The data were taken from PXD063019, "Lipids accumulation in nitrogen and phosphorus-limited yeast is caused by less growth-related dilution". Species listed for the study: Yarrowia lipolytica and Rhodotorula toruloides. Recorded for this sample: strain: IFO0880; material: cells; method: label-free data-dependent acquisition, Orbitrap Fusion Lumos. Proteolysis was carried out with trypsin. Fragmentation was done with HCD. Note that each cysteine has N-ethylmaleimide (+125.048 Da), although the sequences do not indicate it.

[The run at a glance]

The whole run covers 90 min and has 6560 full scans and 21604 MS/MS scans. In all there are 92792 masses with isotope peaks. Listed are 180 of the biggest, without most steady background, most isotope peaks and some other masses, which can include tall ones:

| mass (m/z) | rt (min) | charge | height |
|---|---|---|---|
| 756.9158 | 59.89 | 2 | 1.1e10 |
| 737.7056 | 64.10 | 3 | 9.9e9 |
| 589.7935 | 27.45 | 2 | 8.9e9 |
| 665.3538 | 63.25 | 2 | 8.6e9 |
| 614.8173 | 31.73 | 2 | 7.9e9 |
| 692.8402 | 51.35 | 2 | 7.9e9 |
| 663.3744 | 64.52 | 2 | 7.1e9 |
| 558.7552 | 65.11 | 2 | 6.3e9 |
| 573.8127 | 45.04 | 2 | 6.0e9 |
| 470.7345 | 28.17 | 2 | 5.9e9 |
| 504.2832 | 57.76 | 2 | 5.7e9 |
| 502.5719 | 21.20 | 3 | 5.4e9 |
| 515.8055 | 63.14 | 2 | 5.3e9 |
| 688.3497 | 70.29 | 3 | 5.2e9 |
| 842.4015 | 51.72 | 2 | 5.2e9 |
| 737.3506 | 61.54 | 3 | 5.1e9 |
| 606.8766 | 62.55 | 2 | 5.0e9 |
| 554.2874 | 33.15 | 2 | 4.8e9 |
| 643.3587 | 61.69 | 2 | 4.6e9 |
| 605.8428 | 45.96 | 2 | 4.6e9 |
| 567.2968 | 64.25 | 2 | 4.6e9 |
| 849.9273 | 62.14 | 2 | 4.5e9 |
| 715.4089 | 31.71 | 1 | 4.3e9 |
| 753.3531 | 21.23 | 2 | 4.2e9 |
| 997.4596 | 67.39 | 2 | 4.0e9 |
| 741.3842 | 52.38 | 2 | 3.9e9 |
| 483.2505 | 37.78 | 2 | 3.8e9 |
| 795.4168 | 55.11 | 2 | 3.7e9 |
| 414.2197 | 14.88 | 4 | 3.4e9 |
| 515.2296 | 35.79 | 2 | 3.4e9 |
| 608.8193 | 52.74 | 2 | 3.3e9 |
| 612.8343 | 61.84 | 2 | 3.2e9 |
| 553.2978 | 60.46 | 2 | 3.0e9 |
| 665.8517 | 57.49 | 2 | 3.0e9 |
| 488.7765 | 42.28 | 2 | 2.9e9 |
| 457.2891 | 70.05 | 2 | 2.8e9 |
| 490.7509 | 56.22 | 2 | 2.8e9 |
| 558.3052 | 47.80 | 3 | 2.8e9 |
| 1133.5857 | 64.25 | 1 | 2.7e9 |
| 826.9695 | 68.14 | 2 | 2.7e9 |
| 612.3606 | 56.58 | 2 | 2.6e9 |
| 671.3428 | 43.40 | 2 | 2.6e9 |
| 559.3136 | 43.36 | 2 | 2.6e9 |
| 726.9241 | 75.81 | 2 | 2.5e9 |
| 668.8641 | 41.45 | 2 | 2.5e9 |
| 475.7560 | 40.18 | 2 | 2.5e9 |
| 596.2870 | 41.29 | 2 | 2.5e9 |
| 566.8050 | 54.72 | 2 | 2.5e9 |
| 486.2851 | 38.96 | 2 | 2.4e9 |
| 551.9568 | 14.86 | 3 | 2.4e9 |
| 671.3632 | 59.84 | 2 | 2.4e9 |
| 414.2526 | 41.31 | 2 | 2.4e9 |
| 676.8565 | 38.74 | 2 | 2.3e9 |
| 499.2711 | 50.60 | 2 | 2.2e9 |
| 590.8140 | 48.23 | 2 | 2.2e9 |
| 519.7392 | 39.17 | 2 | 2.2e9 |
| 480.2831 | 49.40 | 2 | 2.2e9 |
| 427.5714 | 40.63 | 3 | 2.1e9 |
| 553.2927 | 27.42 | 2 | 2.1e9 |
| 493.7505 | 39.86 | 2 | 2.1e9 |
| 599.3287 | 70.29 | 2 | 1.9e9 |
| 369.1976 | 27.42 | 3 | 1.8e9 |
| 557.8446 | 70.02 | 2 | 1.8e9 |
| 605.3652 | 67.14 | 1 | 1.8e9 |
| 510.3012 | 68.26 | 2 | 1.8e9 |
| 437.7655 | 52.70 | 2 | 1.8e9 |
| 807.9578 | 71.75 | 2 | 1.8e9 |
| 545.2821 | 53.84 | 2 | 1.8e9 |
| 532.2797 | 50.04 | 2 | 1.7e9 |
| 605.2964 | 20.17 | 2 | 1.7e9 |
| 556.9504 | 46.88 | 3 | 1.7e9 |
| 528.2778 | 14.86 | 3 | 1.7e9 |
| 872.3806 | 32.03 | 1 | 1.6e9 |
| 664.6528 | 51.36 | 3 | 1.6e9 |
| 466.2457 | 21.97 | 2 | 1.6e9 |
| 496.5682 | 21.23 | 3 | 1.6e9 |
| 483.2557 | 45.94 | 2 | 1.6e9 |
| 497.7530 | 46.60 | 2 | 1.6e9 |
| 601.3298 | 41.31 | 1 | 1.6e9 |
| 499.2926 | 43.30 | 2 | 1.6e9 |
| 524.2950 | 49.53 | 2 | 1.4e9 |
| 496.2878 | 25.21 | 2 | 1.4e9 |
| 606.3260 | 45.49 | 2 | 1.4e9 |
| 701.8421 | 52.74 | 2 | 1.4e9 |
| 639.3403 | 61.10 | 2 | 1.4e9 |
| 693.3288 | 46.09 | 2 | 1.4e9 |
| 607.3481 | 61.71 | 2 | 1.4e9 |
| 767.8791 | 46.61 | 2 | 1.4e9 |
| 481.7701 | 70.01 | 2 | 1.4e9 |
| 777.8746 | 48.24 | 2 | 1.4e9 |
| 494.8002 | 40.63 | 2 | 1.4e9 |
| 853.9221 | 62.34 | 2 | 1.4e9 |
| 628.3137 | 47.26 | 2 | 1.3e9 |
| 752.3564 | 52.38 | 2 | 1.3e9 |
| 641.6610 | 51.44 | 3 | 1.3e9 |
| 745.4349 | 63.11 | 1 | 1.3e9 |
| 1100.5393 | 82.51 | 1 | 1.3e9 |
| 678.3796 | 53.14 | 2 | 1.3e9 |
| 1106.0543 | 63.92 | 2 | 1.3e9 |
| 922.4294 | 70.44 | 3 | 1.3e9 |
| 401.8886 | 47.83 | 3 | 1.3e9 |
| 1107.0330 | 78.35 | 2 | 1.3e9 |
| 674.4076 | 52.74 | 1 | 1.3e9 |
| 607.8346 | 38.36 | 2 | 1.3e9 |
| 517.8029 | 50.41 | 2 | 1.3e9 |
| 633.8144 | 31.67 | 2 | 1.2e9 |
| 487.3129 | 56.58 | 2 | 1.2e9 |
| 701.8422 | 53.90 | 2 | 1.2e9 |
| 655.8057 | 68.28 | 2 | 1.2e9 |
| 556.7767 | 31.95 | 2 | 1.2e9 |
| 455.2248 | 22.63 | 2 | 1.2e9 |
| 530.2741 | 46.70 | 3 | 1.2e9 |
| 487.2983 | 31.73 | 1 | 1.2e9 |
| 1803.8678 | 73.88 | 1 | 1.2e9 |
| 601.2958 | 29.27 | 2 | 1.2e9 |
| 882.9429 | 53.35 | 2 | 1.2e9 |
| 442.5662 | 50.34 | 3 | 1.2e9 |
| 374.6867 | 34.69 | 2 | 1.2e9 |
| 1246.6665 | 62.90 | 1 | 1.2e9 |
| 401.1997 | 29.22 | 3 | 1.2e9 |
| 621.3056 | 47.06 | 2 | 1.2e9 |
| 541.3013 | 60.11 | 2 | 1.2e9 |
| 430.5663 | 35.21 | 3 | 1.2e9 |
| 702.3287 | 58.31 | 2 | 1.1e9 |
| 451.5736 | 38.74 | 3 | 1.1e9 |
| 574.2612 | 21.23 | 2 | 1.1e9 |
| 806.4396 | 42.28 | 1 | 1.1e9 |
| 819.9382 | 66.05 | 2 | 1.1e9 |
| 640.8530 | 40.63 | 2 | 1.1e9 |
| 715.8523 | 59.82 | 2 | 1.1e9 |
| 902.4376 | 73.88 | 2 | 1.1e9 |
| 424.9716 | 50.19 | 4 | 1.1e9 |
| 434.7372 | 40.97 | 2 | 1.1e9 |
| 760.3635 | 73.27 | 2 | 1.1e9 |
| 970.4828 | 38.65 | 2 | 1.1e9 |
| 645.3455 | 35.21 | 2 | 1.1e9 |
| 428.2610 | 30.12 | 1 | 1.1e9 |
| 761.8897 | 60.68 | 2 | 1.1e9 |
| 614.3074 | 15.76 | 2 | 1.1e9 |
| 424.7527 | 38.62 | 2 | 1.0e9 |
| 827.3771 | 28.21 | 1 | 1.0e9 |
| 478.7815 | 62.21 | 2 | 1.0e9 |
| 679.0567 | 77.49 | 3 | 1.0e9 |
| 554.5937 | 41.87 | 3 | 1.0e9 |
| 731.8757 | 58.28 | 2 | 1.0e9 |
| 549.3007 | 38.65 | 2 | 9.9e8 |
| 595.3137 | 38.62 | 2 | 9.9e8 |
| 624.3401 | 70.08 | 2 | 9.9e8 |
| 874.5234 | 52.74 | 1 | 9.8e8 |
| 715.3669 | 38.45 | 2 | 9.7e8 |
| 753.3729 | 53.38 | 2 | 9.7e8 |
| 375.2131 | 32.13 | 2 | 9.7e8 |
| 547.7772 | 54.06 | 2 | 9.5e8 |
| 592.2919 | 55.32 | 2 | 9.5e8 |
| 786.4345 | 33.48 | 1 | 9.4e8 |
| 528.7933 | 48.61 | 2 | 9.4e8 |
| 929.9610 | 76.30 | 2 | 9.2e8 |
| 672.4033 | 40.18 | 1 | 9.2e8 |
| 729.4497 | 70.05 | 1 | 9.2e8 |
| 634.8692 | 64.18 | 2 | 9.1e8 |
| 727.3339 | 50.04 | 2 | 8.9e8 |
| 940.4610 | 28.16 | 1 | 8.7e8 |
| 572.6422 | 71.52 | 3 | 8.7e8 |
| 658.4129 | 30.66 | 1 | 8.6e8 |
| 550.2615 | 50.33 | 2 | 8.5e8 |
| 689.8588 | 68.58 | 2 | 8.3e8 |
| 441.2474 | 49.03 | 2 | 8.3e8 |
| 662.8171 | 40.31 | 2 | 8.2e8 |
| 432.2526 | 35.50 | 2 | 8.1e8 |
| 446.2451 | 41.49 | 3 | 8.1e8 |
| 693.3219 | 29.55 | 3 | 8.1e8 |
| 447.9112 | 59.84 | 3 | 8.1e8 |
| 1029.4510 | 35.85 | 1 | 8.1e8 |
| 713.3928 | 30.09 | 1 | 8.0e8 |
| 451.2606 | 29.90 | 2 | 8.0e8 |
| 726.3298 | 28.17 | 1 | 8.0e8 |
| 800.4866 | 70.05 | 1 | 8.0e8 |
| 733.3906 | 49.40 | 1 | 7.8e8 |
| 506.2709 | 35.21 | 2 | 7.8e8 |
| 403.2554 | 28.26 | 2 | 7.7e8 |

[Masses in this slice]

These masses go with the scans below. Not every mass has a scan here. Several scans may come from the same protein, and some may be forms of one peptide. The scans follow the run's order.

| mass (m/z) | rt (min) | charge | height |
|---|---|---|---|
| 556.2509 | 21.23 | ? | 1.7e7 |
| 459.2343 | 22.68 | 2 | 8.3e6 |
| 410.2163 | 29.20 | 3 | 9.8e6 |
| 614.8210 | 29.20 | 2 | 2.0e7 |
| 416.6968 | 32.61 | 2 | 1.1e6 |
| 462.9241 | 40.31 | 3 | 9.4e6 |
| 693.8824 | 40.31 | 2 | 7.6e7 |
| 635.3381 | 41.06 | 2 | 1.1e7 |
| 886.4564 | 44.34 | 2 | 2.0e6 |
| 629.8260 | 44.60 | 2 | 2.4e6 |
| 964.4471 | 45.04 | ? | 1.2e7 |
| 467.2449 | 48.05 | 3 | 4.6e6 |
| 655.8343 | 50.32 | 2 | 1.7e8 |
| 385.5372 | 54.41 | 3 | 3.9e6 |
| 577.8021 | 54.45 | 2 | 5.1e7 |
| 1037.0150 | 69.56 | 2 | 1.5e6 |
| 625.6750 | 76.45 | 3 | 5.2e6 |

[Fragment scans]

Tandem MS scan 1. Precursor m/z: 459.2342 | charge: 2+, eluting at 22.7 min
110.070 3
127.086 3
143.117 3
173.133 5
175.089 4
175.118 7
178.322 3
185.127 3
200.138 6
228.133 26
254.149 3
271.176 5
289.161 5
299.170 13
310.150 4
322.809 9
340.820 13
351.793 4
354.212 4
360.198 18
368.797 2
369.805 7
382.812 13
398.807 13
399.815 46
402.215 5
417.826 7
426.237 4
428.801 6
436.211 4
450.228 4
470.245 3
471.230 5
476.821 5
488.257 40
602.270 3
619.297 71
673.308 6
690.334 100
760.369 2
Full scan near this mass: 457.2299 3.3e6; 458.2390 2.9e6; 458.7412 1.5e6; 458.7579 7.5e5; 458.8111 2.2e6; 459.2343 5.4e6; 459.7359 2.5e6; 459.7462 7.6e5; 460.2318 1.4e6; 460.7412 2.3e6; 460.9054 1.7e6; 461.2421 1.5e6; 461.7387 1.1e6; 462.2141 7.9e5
Peptide: GGIAMQANR
Reliability: 99%
Not ruled out: nothing close
Explained peaks:
mz,ion
175.12,y1+
185.13,IA internal
200.14,a3+
228.13,b3+
271.18,a4+
289.16,y2+
299.17,b4+
310.15,y5++
360.20,y3+
402.22,y7++
450.23,precursor-H2O++
470.25,y4-H2O+
471.23,y4-NH3+
488.26,y4+
602.27,y5-NH3+
619.30,y5+
673.31,y6-NH3+
690.33,y6+

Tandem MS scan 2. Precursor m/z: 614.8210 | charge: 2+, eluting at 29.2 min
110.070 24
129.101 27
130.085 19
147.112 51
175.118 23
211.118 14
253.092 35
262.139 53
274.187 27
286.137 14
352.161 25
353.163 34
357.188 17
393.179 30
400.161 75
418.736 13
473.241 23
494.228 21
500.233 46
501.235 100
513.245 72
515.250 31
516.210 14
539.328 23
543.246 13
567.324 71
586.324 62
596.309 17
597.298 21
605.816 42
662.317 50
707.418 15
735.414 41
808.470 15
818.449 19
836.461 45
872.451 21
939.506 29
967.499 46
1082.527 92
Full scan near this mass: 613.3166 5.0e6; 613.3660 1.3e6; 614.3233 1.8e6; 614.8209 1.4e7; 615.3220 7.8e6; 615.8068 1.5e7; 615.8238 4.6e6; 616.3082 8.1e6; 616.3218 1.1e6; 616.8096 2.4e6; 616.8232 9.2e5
Peptide: AREPLPATMDK
Reliability: 99%
Not ruled out: nothing close
Explained peaks:
mz,ion
129.10,y1-H2O+
130.09,y1-NH3+
147.11,y1+
211.12,b2-NH3+
262.14,y2+
357.19,b3+
393.18,y3+
418.74,b8++
494.23,y4+
516.21,PATMD internal
539.33,a5+
567.32,b5+
605.82,precursor-H2O++
662.32,y6+
707.42,a7+
735.41,b7+
808.47,a8+
818.45,b8-H2O+
836.46,b8+
872.45,y8+
939.51,a9+
967.50,b9+
1082.53,b10+

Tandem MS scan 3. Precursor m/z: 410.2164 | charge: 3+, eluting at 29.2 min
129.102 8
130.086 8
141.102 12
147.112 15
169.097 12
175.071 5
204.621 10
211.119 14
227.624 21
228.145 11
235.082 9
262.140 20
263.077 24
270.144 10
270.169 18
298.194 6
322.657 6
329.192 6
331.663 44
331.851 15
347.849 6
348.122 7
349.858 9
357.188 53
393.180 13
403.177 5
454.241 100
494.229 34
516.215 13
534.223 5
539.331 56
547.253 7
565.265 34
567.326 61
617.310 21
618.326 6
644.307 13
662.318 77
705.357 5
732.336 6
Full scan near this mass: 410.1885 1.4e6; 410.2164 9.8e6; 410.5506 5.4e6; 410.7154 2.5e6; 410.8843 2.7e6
The same neutral mass as scan 2, in a different charge state and at about the same time. Recurring here: that scan's b3+, b5+, y1+, y2+, y3+, y4+ and y6+.
Peptide: AREPLPATMDK
Reliability: 99%
Not ruled out: nothing close
Explained peaks:
mz,ion
129.10,y1-H2O+
130.09,y1-NH3+
141.10,PA-CO internal
147.11,y1+
169.10,PA internal
211.12,b2-NH3+
227.62,b4++
228.15,b2+
262.14,y2+
270.14,PAT internal
322.66,y6-H2O++
329.19,a3+
331.66,y6++
348.12,TMD internal
357.19,b3+
393.18,y3+
454.24,b4+
494.23,y4+
516.22,PATMD internal
539.33,a5+
547.25,y5-H2O+
565.27,y5+
567.33,b5+
644.31,y6-H2O+
662.32,y6+

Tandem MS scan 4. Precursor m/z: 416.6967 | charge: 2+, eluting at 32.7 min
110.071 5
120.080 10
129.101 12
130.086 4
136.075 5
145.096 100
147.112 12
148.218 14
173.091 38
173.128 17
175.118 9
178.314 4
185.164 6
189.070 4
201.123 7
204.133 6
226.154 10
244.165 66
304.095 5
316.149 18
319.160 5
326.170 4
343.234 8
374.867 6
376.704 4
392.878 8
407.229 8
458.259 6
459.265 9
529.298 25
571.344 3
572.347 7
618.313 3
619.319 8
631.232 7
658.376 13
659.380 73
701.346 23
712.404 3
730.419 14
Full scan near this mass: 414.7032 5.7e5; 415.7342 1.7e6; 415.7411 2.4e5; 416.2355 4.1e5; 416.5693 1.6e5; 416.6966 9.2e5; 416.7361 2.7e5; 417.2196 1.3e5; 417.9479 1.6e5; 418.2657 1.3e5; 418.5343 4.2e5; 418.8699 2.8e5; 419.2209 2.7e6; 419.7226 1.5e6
Peptide: MGDPLDGK
Reliability: 90%
Not ruled out: nothing close
Explained peaks:
mz,ion
129.10,y1-H2O+
130.09,y1-NH3+
147.11,y1+
189.07,b2+
204.13,y2+
304.10,b3+
319.16,y3+
529.30,y5+
701.35,y7+
Probably co-isolated: TASLDVPK (2+), giving b2+ 173.09, y2+ 244.17, y3+ 343.23, y4+ 458.26, y5+ 571.34, y6+ 658.38

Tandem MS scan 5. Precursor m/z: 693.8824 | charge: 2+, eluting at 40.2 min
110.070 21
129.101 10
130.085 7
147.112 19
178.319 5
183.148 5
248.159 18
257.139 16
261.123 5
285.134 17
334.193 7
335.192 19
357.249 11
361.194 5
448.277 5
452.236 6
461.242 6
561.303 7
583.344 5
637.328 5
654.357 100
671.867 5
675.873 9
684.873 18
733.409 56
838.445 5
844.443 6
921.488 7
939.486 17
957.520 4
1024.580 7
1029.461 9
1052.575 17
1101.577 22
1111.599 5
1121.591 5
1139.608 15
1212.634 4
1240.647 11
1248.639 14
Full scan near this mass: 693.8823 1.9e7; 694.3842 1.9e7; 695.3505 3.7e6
Peptide: RAPTLDPSTLSTK
Reliability: 99%
Not ruled out: nothing close
Explained peaks:
mz,ion
129.10,y1-H2O+
130.09,y1-NH3+
147.11,y1+
248.16,y2+
335.19,y3+
448.28,y4+
461.24,b9-H2O++
561.30,b11-H2O++
637.33,b6-NH3+
654.36,b6+
684.87,precursor-H2O++
733.41,y7+
838.45,b8+
921.49,b9-H2O+
939.49,b9+
1024.58,a10+
1052.58,b10+
1121.59,b11-H2O+
1139.61,b11+
1212.63,y12-H2O+
1240.65,b12+
Probably co-isolated: HFGSLSSSPEPIK (2+), giving b2+ 285.13, y3+ 357.25, y5+ 583.34, y8+ 844.44, y9+ 957.52, b10+ 1029.46, y11+ 1101.58, y12+ 1248.64

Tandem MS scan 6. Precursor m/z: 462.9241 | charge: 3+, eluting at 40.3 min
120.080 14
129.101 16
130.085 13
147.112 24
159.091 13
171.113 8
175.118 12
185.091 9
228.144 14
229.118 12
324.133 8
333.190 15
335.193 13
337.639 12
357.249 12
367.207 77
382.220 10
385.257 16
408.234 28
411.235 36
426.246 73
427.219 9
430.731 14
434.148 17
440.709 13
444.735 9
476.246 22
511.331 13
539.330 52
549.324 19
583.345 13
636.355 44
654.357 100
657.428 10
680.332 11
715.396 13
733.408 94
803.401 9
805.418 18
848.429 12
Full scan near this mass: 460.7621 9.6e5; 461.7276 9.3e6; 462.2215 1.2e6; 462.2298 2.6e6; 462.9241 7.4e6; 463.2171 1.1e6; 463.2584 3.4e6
The same neutral mass as scan 5, at another charge and at about the same time. The peaks in common include scan 5's b6+, y1+, y3+ and y7+.
Peptide: RAPTLDPSTLSTK
Reliability: 99%
Not ruled out: nothing close
Explained peaks:
mz,ion
129.10,y1-H2O+
130.09,y1-NH3+
147.11,y1+
185.09,PS internal
228.14,b2+
229.12,LD internal
335.19,y3+
367.21,y7++
408.23,b4-H2O+
426.25,b4+
427.22,PTLD internal
511.33,a5+
539.33,b5+
549.32,y5+
636.36,y6+
654.36,b6+
715.40,y7-H2O+
733.41,y7+
848.43,y8+

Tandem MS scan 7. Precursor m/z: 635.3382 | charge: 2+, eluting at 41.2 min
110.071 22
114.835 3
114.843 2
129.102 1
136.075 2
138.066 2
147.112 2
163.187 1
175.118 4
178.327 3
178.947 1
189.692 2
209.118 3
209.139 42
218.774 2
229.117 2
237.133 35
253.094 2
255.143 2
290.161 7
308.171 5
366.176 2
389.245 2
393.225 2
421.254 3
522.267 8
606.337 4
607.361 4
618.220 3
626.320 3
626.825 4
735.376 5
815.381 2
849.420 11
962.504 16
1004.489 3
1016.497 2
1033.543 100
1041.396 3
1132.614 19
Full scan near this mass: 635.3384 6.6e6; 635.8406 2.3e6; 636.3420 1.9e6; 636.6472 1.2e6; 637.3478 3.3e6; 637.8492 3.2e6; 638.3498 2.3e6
Peptide: HVALNENVAFR
Reliability: 99%
Not ruled out: nothing close
Explained peaks:
mz,ion
110.07,immonium H
175.12,y1+
209.14,a2+
237.13,b2+
290.16,b3-H2O+
308.17,b3+
393.23,y3+
421.25,b4+
606.34,y5+
626.83,precursor-NH3++
735.38,y6+
849.42,y7+
962.50,y8+
1033.54,y9+
1132.61,y10+

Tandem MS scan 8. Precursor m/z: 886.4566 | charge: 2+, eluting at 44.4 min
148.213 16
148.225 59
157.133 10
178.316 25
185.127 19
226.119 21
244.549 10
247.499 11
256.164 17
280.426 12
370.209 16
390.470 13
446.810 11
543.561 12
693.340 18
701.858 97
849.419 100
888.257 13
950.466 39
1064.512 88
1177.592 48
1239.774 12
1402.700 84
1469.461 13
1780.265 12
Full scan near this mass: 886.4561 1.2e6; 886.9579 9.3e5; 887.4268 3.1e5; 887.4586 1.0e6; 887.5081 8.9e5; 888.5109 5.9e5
Peptide: ALANPQLNTPAYNQTR
Reliability: 90%
Not ruled out: nothing close
Explained peaks:
mz,ion
157.13,a2+
185.13,b2+
226.12,PQ internal
256.16,b3+
370.21,b4+
693.34,y12-NH3++
701.86,y12++
849.42,y7+
950.47,y8+
1064.51,y9+
1177.59,y10+
1402.70,y12+

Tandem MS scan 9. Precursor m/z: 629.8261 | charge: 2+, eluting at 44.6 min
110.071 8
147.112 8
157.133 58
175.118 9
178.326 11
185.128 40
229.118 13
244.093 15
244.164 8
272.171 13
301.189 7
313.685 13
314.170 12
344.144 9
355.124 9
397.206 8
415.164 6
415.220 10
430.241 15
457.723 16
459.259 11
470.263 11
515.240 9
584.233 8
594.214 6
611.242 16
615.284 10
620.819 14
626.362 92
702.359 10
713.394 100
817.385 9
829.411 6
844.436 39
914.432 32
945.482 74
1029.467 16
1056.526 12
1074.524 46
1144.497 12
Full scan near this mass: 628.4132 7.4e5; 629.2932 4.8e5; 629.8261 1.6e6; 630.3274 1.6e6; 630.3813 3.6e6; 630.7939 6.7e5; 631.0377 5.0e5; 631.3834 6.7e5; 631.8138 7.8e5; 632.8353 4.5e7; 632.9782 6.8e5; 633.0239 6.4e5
Peptide: ALETMSPVGTPR
Reliability: 99%
Not ruled out: nothing close
Explained peaks:
mz,ion
157.13,a2+
175.12,y1+
185.13,b2+
272.17,y2+
313.69,y6++
314.17,b3+
397.21,b4-H2O+
415.22,b4+
430.24,y4+
615.28,b6-H2O+
620.82,precursor-H2O++
626.36,y6+
713.39,y7+
829.41,b8+
844.44,y8+
945.48,y9+
1074.52,y10+

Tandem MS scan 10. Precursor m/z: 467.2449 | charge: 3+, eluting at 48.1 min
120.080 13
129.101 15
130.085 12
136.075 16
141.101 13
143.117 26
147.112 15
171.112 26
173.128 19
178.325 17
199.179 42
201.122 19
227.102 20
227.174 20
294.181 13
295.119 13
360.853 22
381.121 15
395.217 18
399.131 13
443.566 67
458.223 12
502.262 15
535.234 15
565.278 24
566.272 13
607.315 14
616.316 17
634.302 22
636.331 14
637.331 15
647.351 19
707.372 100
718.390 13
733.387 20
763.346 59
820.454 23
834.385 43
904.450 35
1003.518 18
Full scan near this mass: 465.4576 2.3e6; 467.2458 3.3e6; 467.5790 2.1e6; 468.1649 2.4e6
Peptide: APEVVDAAYHSLK
Reliability: 99%
Not ruled out: nothing close
Explained peaks:
mz,ion
129.10,y1-H2O+
130.09,y1-NH3+
136.08,immonium Y
141.10,a2+
147.11,y1+
395.22,y7++
443.57,y12+++
502.26,y9++
607.32,y11-H2O++
616.32,y11++
647.35,y5+
718.39,y6+
904.45,y8+
1003.52,y9+

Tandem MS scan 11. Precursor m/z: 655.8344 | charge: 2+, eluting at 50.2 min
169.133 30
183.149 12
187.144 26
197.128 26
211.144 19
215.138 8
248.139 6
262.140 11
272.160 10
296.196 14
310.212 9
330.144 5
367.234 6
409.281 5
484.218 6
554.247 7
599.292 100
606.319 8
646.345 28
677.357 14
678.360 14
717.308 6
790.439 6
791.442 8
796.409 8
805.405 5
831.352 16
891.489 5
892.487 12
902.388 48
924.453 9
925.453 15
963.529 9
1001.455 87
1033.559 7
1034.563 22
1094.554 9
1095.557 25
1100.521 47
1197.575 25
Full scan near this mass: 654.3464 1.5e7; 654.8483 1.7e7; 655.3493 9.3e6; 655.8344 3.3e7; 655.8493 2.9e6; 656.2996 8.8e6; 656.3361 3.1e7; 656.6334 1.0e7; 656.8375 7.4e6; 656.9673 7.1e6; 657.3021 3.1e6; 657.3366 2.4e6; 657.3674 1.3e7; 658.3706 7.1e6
Peptide: IPVVANYYEDK
Reliability: 65%
Not ruled out: LPVVANYYEDK - 35%
Leucine and isoleucine cannot be told apart here.
Explained peaks (first sequence):
mz,ion
169.13,PV-CO internal
183.15,a2+
197.13,PV internal
211.14,b2+
262.14,y2+
296.20,PVV internal
310.21,b3+
367.23,PVVA internal
409.28,b4+
554.25,y4+
599.29,y10++
717.31,y5+
831.35,y6+
902.39,y7+
1001.46,y8+
1100.52,y9+
1197.58,y10+

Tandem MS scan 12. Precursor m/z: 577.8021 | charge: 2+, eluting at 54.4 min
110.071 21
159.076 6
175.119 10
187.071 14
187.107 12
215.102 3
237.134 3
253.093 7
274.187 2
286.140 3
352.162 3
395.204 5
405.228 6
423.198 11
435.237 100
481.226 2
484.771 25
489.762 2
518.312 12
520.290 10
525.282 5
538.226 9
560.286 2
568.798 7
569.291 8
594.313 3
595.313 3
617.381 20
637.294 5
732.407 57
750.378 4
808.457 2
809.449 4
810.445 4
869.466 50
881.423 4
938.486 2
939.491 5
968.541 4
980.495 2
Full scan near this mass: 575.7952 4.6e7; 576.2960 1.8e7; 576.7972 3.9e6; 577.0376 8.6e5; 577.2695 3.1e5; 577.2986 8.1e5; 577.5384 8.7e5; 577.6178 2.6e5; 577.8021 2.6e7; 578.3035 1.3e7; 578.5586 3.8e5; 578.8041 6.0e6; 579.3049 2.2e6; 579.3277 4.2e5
Peptide: DAVHDVLMVR
Reliability: 99%
Not ruled out: nothing close
Explained peaks:
mz,ion
110.07,immonium H
159.08,a2+
175.12,y1+
187.07,b2+
187.11,DV-CO internal
215.10,DV internal
237.13,VH internal
253.09,HD internal
274.19,y2+
286.14,b3+
352.16,VHD internal
395.20,a4+
405.23,y3+
423.20,b4+
435.24,y7++
484.77,y8++
518.31,y4+
520.29,y9++
538.23,b5+
568.80,precursor-H2O++
569.29,precursor-NH3++
617.38,y5+
637.29,b6+
732.41,y6+
750.38,b7+
869.47,y7+
881.42,b8+
968.54,y8+
980.50,b9+

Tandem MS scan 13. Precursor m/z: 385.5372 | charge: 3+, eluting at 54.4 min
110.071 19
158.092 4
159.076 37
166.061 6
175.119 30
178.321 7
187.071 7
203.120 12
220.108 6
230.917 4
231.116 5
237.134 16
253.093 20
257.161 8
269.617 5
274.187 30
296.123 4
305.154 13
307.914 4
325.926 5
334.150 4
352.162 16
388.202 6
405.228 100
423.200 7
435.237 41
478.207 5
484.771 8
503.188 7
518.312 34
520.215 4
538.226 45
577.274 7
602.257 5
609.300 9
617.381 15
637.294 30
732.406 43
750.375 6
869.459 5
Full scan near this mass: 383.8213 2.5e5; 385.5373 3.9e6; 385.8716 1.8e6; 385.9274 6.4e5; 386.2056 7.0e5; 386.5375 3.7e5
The same neutral mass as scan 12, in a different charge state and at about the same time. Shared peaks include that scan's y2+, y3+, y4+, y5+, y6+, y7+, y7++ and y8++.
Peptide: DAVHDVLMVR
Reliability: 99%
Not ruled out: nothing close
Explained peaks:
mz,ion
110.07,immonium H
158.09,y1-NH3+
159.08,a2+
175.12,y1+
187.07,b2+
203.12,y3++
231.12,MV internal
237.13,VH internal
253.09,HD internal
257.16,y2-NH3+
269.62,b5++
274.19,y2+
352.16,VHD internal
388.20,y3-NH3+
405.23,y3+
423.20,b4+
435.24,y7++
484.77,y8++
518.31,y4+
520.22,b5-H2O+
538.23,b5+
609.30,a6+
617.38,y5+
637.29,b6+
732.41,y6+
750.38,b7+
869.46,y7+

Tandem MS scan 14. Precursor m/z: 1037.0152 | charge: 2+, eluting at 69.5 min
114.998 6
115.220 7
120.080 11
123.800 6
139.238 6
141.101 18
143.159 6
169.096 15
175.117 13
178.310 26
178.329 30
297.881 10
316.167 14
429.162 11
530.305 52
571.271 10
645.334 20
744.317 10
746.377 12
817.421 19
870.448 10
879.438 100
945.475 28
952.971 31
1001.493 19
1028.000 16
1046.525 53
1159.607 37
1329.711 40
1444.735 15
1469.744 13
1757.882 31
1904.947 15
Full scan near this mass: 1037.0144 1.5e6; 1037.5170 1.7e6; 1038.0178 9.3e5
Peptide: APFPTDDGLLTQATN[Deamidated]GNIAR
Reliability: 99%
Not ruled out: nothing close
Explained peaks:
mz,ion
120.08,immonium F
141.10,a2+
169.10,b2+
175.12,y1+
316.17,b3+
429.16,PTDD internal
530.31,y5+
645.33,y6+
744.32,b7+
746.38,y7+
817.42,y8+
870.45,y17-H2O++
879.44,y17++
945.48,y9+
952.97,y18++
1001.49,y19++
1028.00,precursor-H2O++
1046.53,y10+
1159.61,y11+
1329.71,y13+
1444.74,y14+
1757.88,y17+
1904.95,y18+

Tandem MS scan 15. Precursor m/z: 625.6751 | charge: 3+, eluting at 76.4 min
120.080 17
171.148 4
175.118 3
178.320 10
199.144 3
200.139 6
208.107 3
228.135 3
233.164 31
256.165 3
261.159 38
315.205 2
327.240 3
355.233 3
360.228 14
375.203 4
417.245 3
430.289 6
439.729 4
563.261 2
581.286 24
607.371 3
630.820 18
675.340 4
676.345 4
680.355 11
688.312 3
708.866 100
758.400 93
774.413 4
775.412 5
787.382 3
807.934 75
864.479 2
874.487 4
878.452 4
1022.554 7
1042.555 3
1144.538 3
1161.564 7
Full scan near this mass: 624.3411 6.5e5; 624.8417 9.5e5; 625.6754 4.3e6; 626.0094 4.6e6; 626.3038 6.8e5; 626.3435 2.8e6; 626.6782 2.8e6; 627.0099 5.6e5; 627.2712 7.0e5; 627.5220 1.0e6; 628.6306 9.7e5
Peptide: FLVVGVVPADEFGDVRR
Reliability: 99%
Not ruled out: nothing close
Explained peaks:
mz,ion
120.08,immonium F
171.15,VV-CO internal
175.12,y1+
199.14,VV internal
233.16,a2+
256.17,VVG internal
261.16,b2+
355.23,VVGV internal
360.23,b3+
375.20,y6++
430.29,y3+
439.73,y7++
581.29,y10++
630.82,y11++
680.36,y12++
708.87,y13++
758.40,y14++
807.93,y15++
864.48,y16++
878.45,y7+
1144.54,y10-NH3+
1161.56,y10+

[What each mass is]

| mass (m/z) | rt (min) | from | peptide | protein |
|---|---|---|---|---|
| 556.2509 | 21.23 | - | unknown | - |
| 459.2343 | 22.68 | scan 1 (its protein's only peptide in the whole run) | GGIAMQANR | Acyl-CoA dehydrogenase/oxidase, N-terminal and middle domain-containing protein (A0A2T0AF97) (rests on one peptide) |
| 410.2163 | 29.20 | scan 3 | AREPLPATMDK | BY PROTMAP: gi|647399608|emb|CDR44506.1| RHTO0S09e05138g1_1 [Rhodosporidium toruloides] (A0A0K3CM68) |
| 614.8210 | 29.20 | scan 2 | AREPLPATMDK | BY PROTMAP: gi|647399608|emb|CDR44506.1| RHTO0S09e05138g1_1 [Rhodosporidium toruloides] (A0A0K3CM68) |
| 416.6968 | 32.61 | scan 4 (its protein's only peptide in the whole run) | MGDPLDGK | aldehyde dehydrogenase (NAD(+)) (A0A061ALL3) (rests on one peptide) |
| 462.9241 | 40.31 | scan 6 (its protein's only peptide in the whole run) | RAPTLDPSTLSTK | NAD(P)-binding domain-containing protein (A0A0K3CF23) (rests on one peptide) |
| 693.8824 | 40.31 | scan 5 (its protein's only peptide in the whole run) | RAPTLDPSTLSTK | NAD(P)-binding domain-containing protein (A0A0K3CF23) (rests on one peptide) |
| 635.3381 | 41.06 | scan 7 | HVALNENVAFR | BY PROTMAP: gi|647399608|emb|CDR44506.1| RHTO0S09e05138g1_1 [Rhodosporidium toruloides] (A0A0K3CM68) |
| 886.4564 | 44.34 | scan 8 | ALANPQLNTPAYNQTR | BY PROTMAP: gi|647399608|emb|CDR44506.1| RHTO0S09e05138g1_1 [Rhodosporidium toruloides] (A0A0K3CM68) |
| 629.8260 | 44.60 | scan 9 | ALETMSPVGTPR | BY PROTMAP: gi|647399608|emb|CDR44506.1| RHTO0S09e05138g1_1 [Rhodosporidium toruloides] (A0A0K3CM68) |
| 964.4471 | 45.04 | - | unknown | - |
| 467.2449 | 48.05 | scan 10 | APEVVDAAYHSLK | BY PROTMAP: gi|647399608|emb|CDR44506.1| RHTO0S09e05138g1_1 [Rhodosporidium toruloides] (A0A0K3CM68) |
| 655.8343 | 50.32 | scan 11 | IPVVANYYEDK (I or L uncertain) | Ubiquinol-cytochrome-c reductase complex subunit (QCR10)-domain containing protein (A0A2T0AC13) |
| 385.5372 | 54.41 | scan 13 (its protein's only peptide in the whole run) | DAVHDVLMVR | Alpha/Beta hydrolase fold (A0A2S9ZWW3) (rests on one peptide) |
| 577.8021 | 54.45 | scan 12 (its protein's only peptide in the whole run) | DAVHDVLMVR | Alpha/Beta hydrolase fold (A0A2S9ZWW3) (rests on one peptide) |
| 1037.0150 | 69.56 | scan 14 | APFPTDDGLLTQATN[Deamidated]GNIAR | BY PROTMAP: gi|647399608|emb|CDR44506.1| RHTO0S09e05138g1_1 [Rhodosporidium toruloides] (A0A0K3CM68) |
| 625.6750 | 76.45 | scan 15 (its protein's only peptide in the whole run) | FLVVGVVPADEFGDVRR | BY PROTMAP: gi|472581917|gb|EMS19625.1| cell division control protein Cdc45 [Rhodosporidium toruloides NP11] gi|647394962|emb|CDR36198.1| RHTO0S01e16402g1_1 [Rhodosporidium toruloides] (A0A0K3C5E7) (rests on one peptide) |

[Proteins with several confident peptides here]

- Scans 2, 3, 7, 8, 9, 10 and 14: 6 peptides of BY PROTMAP: gi|647399608|emb|CDR44506.1| RHTO0S09e05138g1_1 [Rhodosporidium toruloides] (FGENESH: predicted gene_11.134, A0A0K3CM68). These scans cover residues 521-531, 1396-1411, 1426-1438, 1734-1744, 2720-2731 and 3250-3269 of its 3720 residues.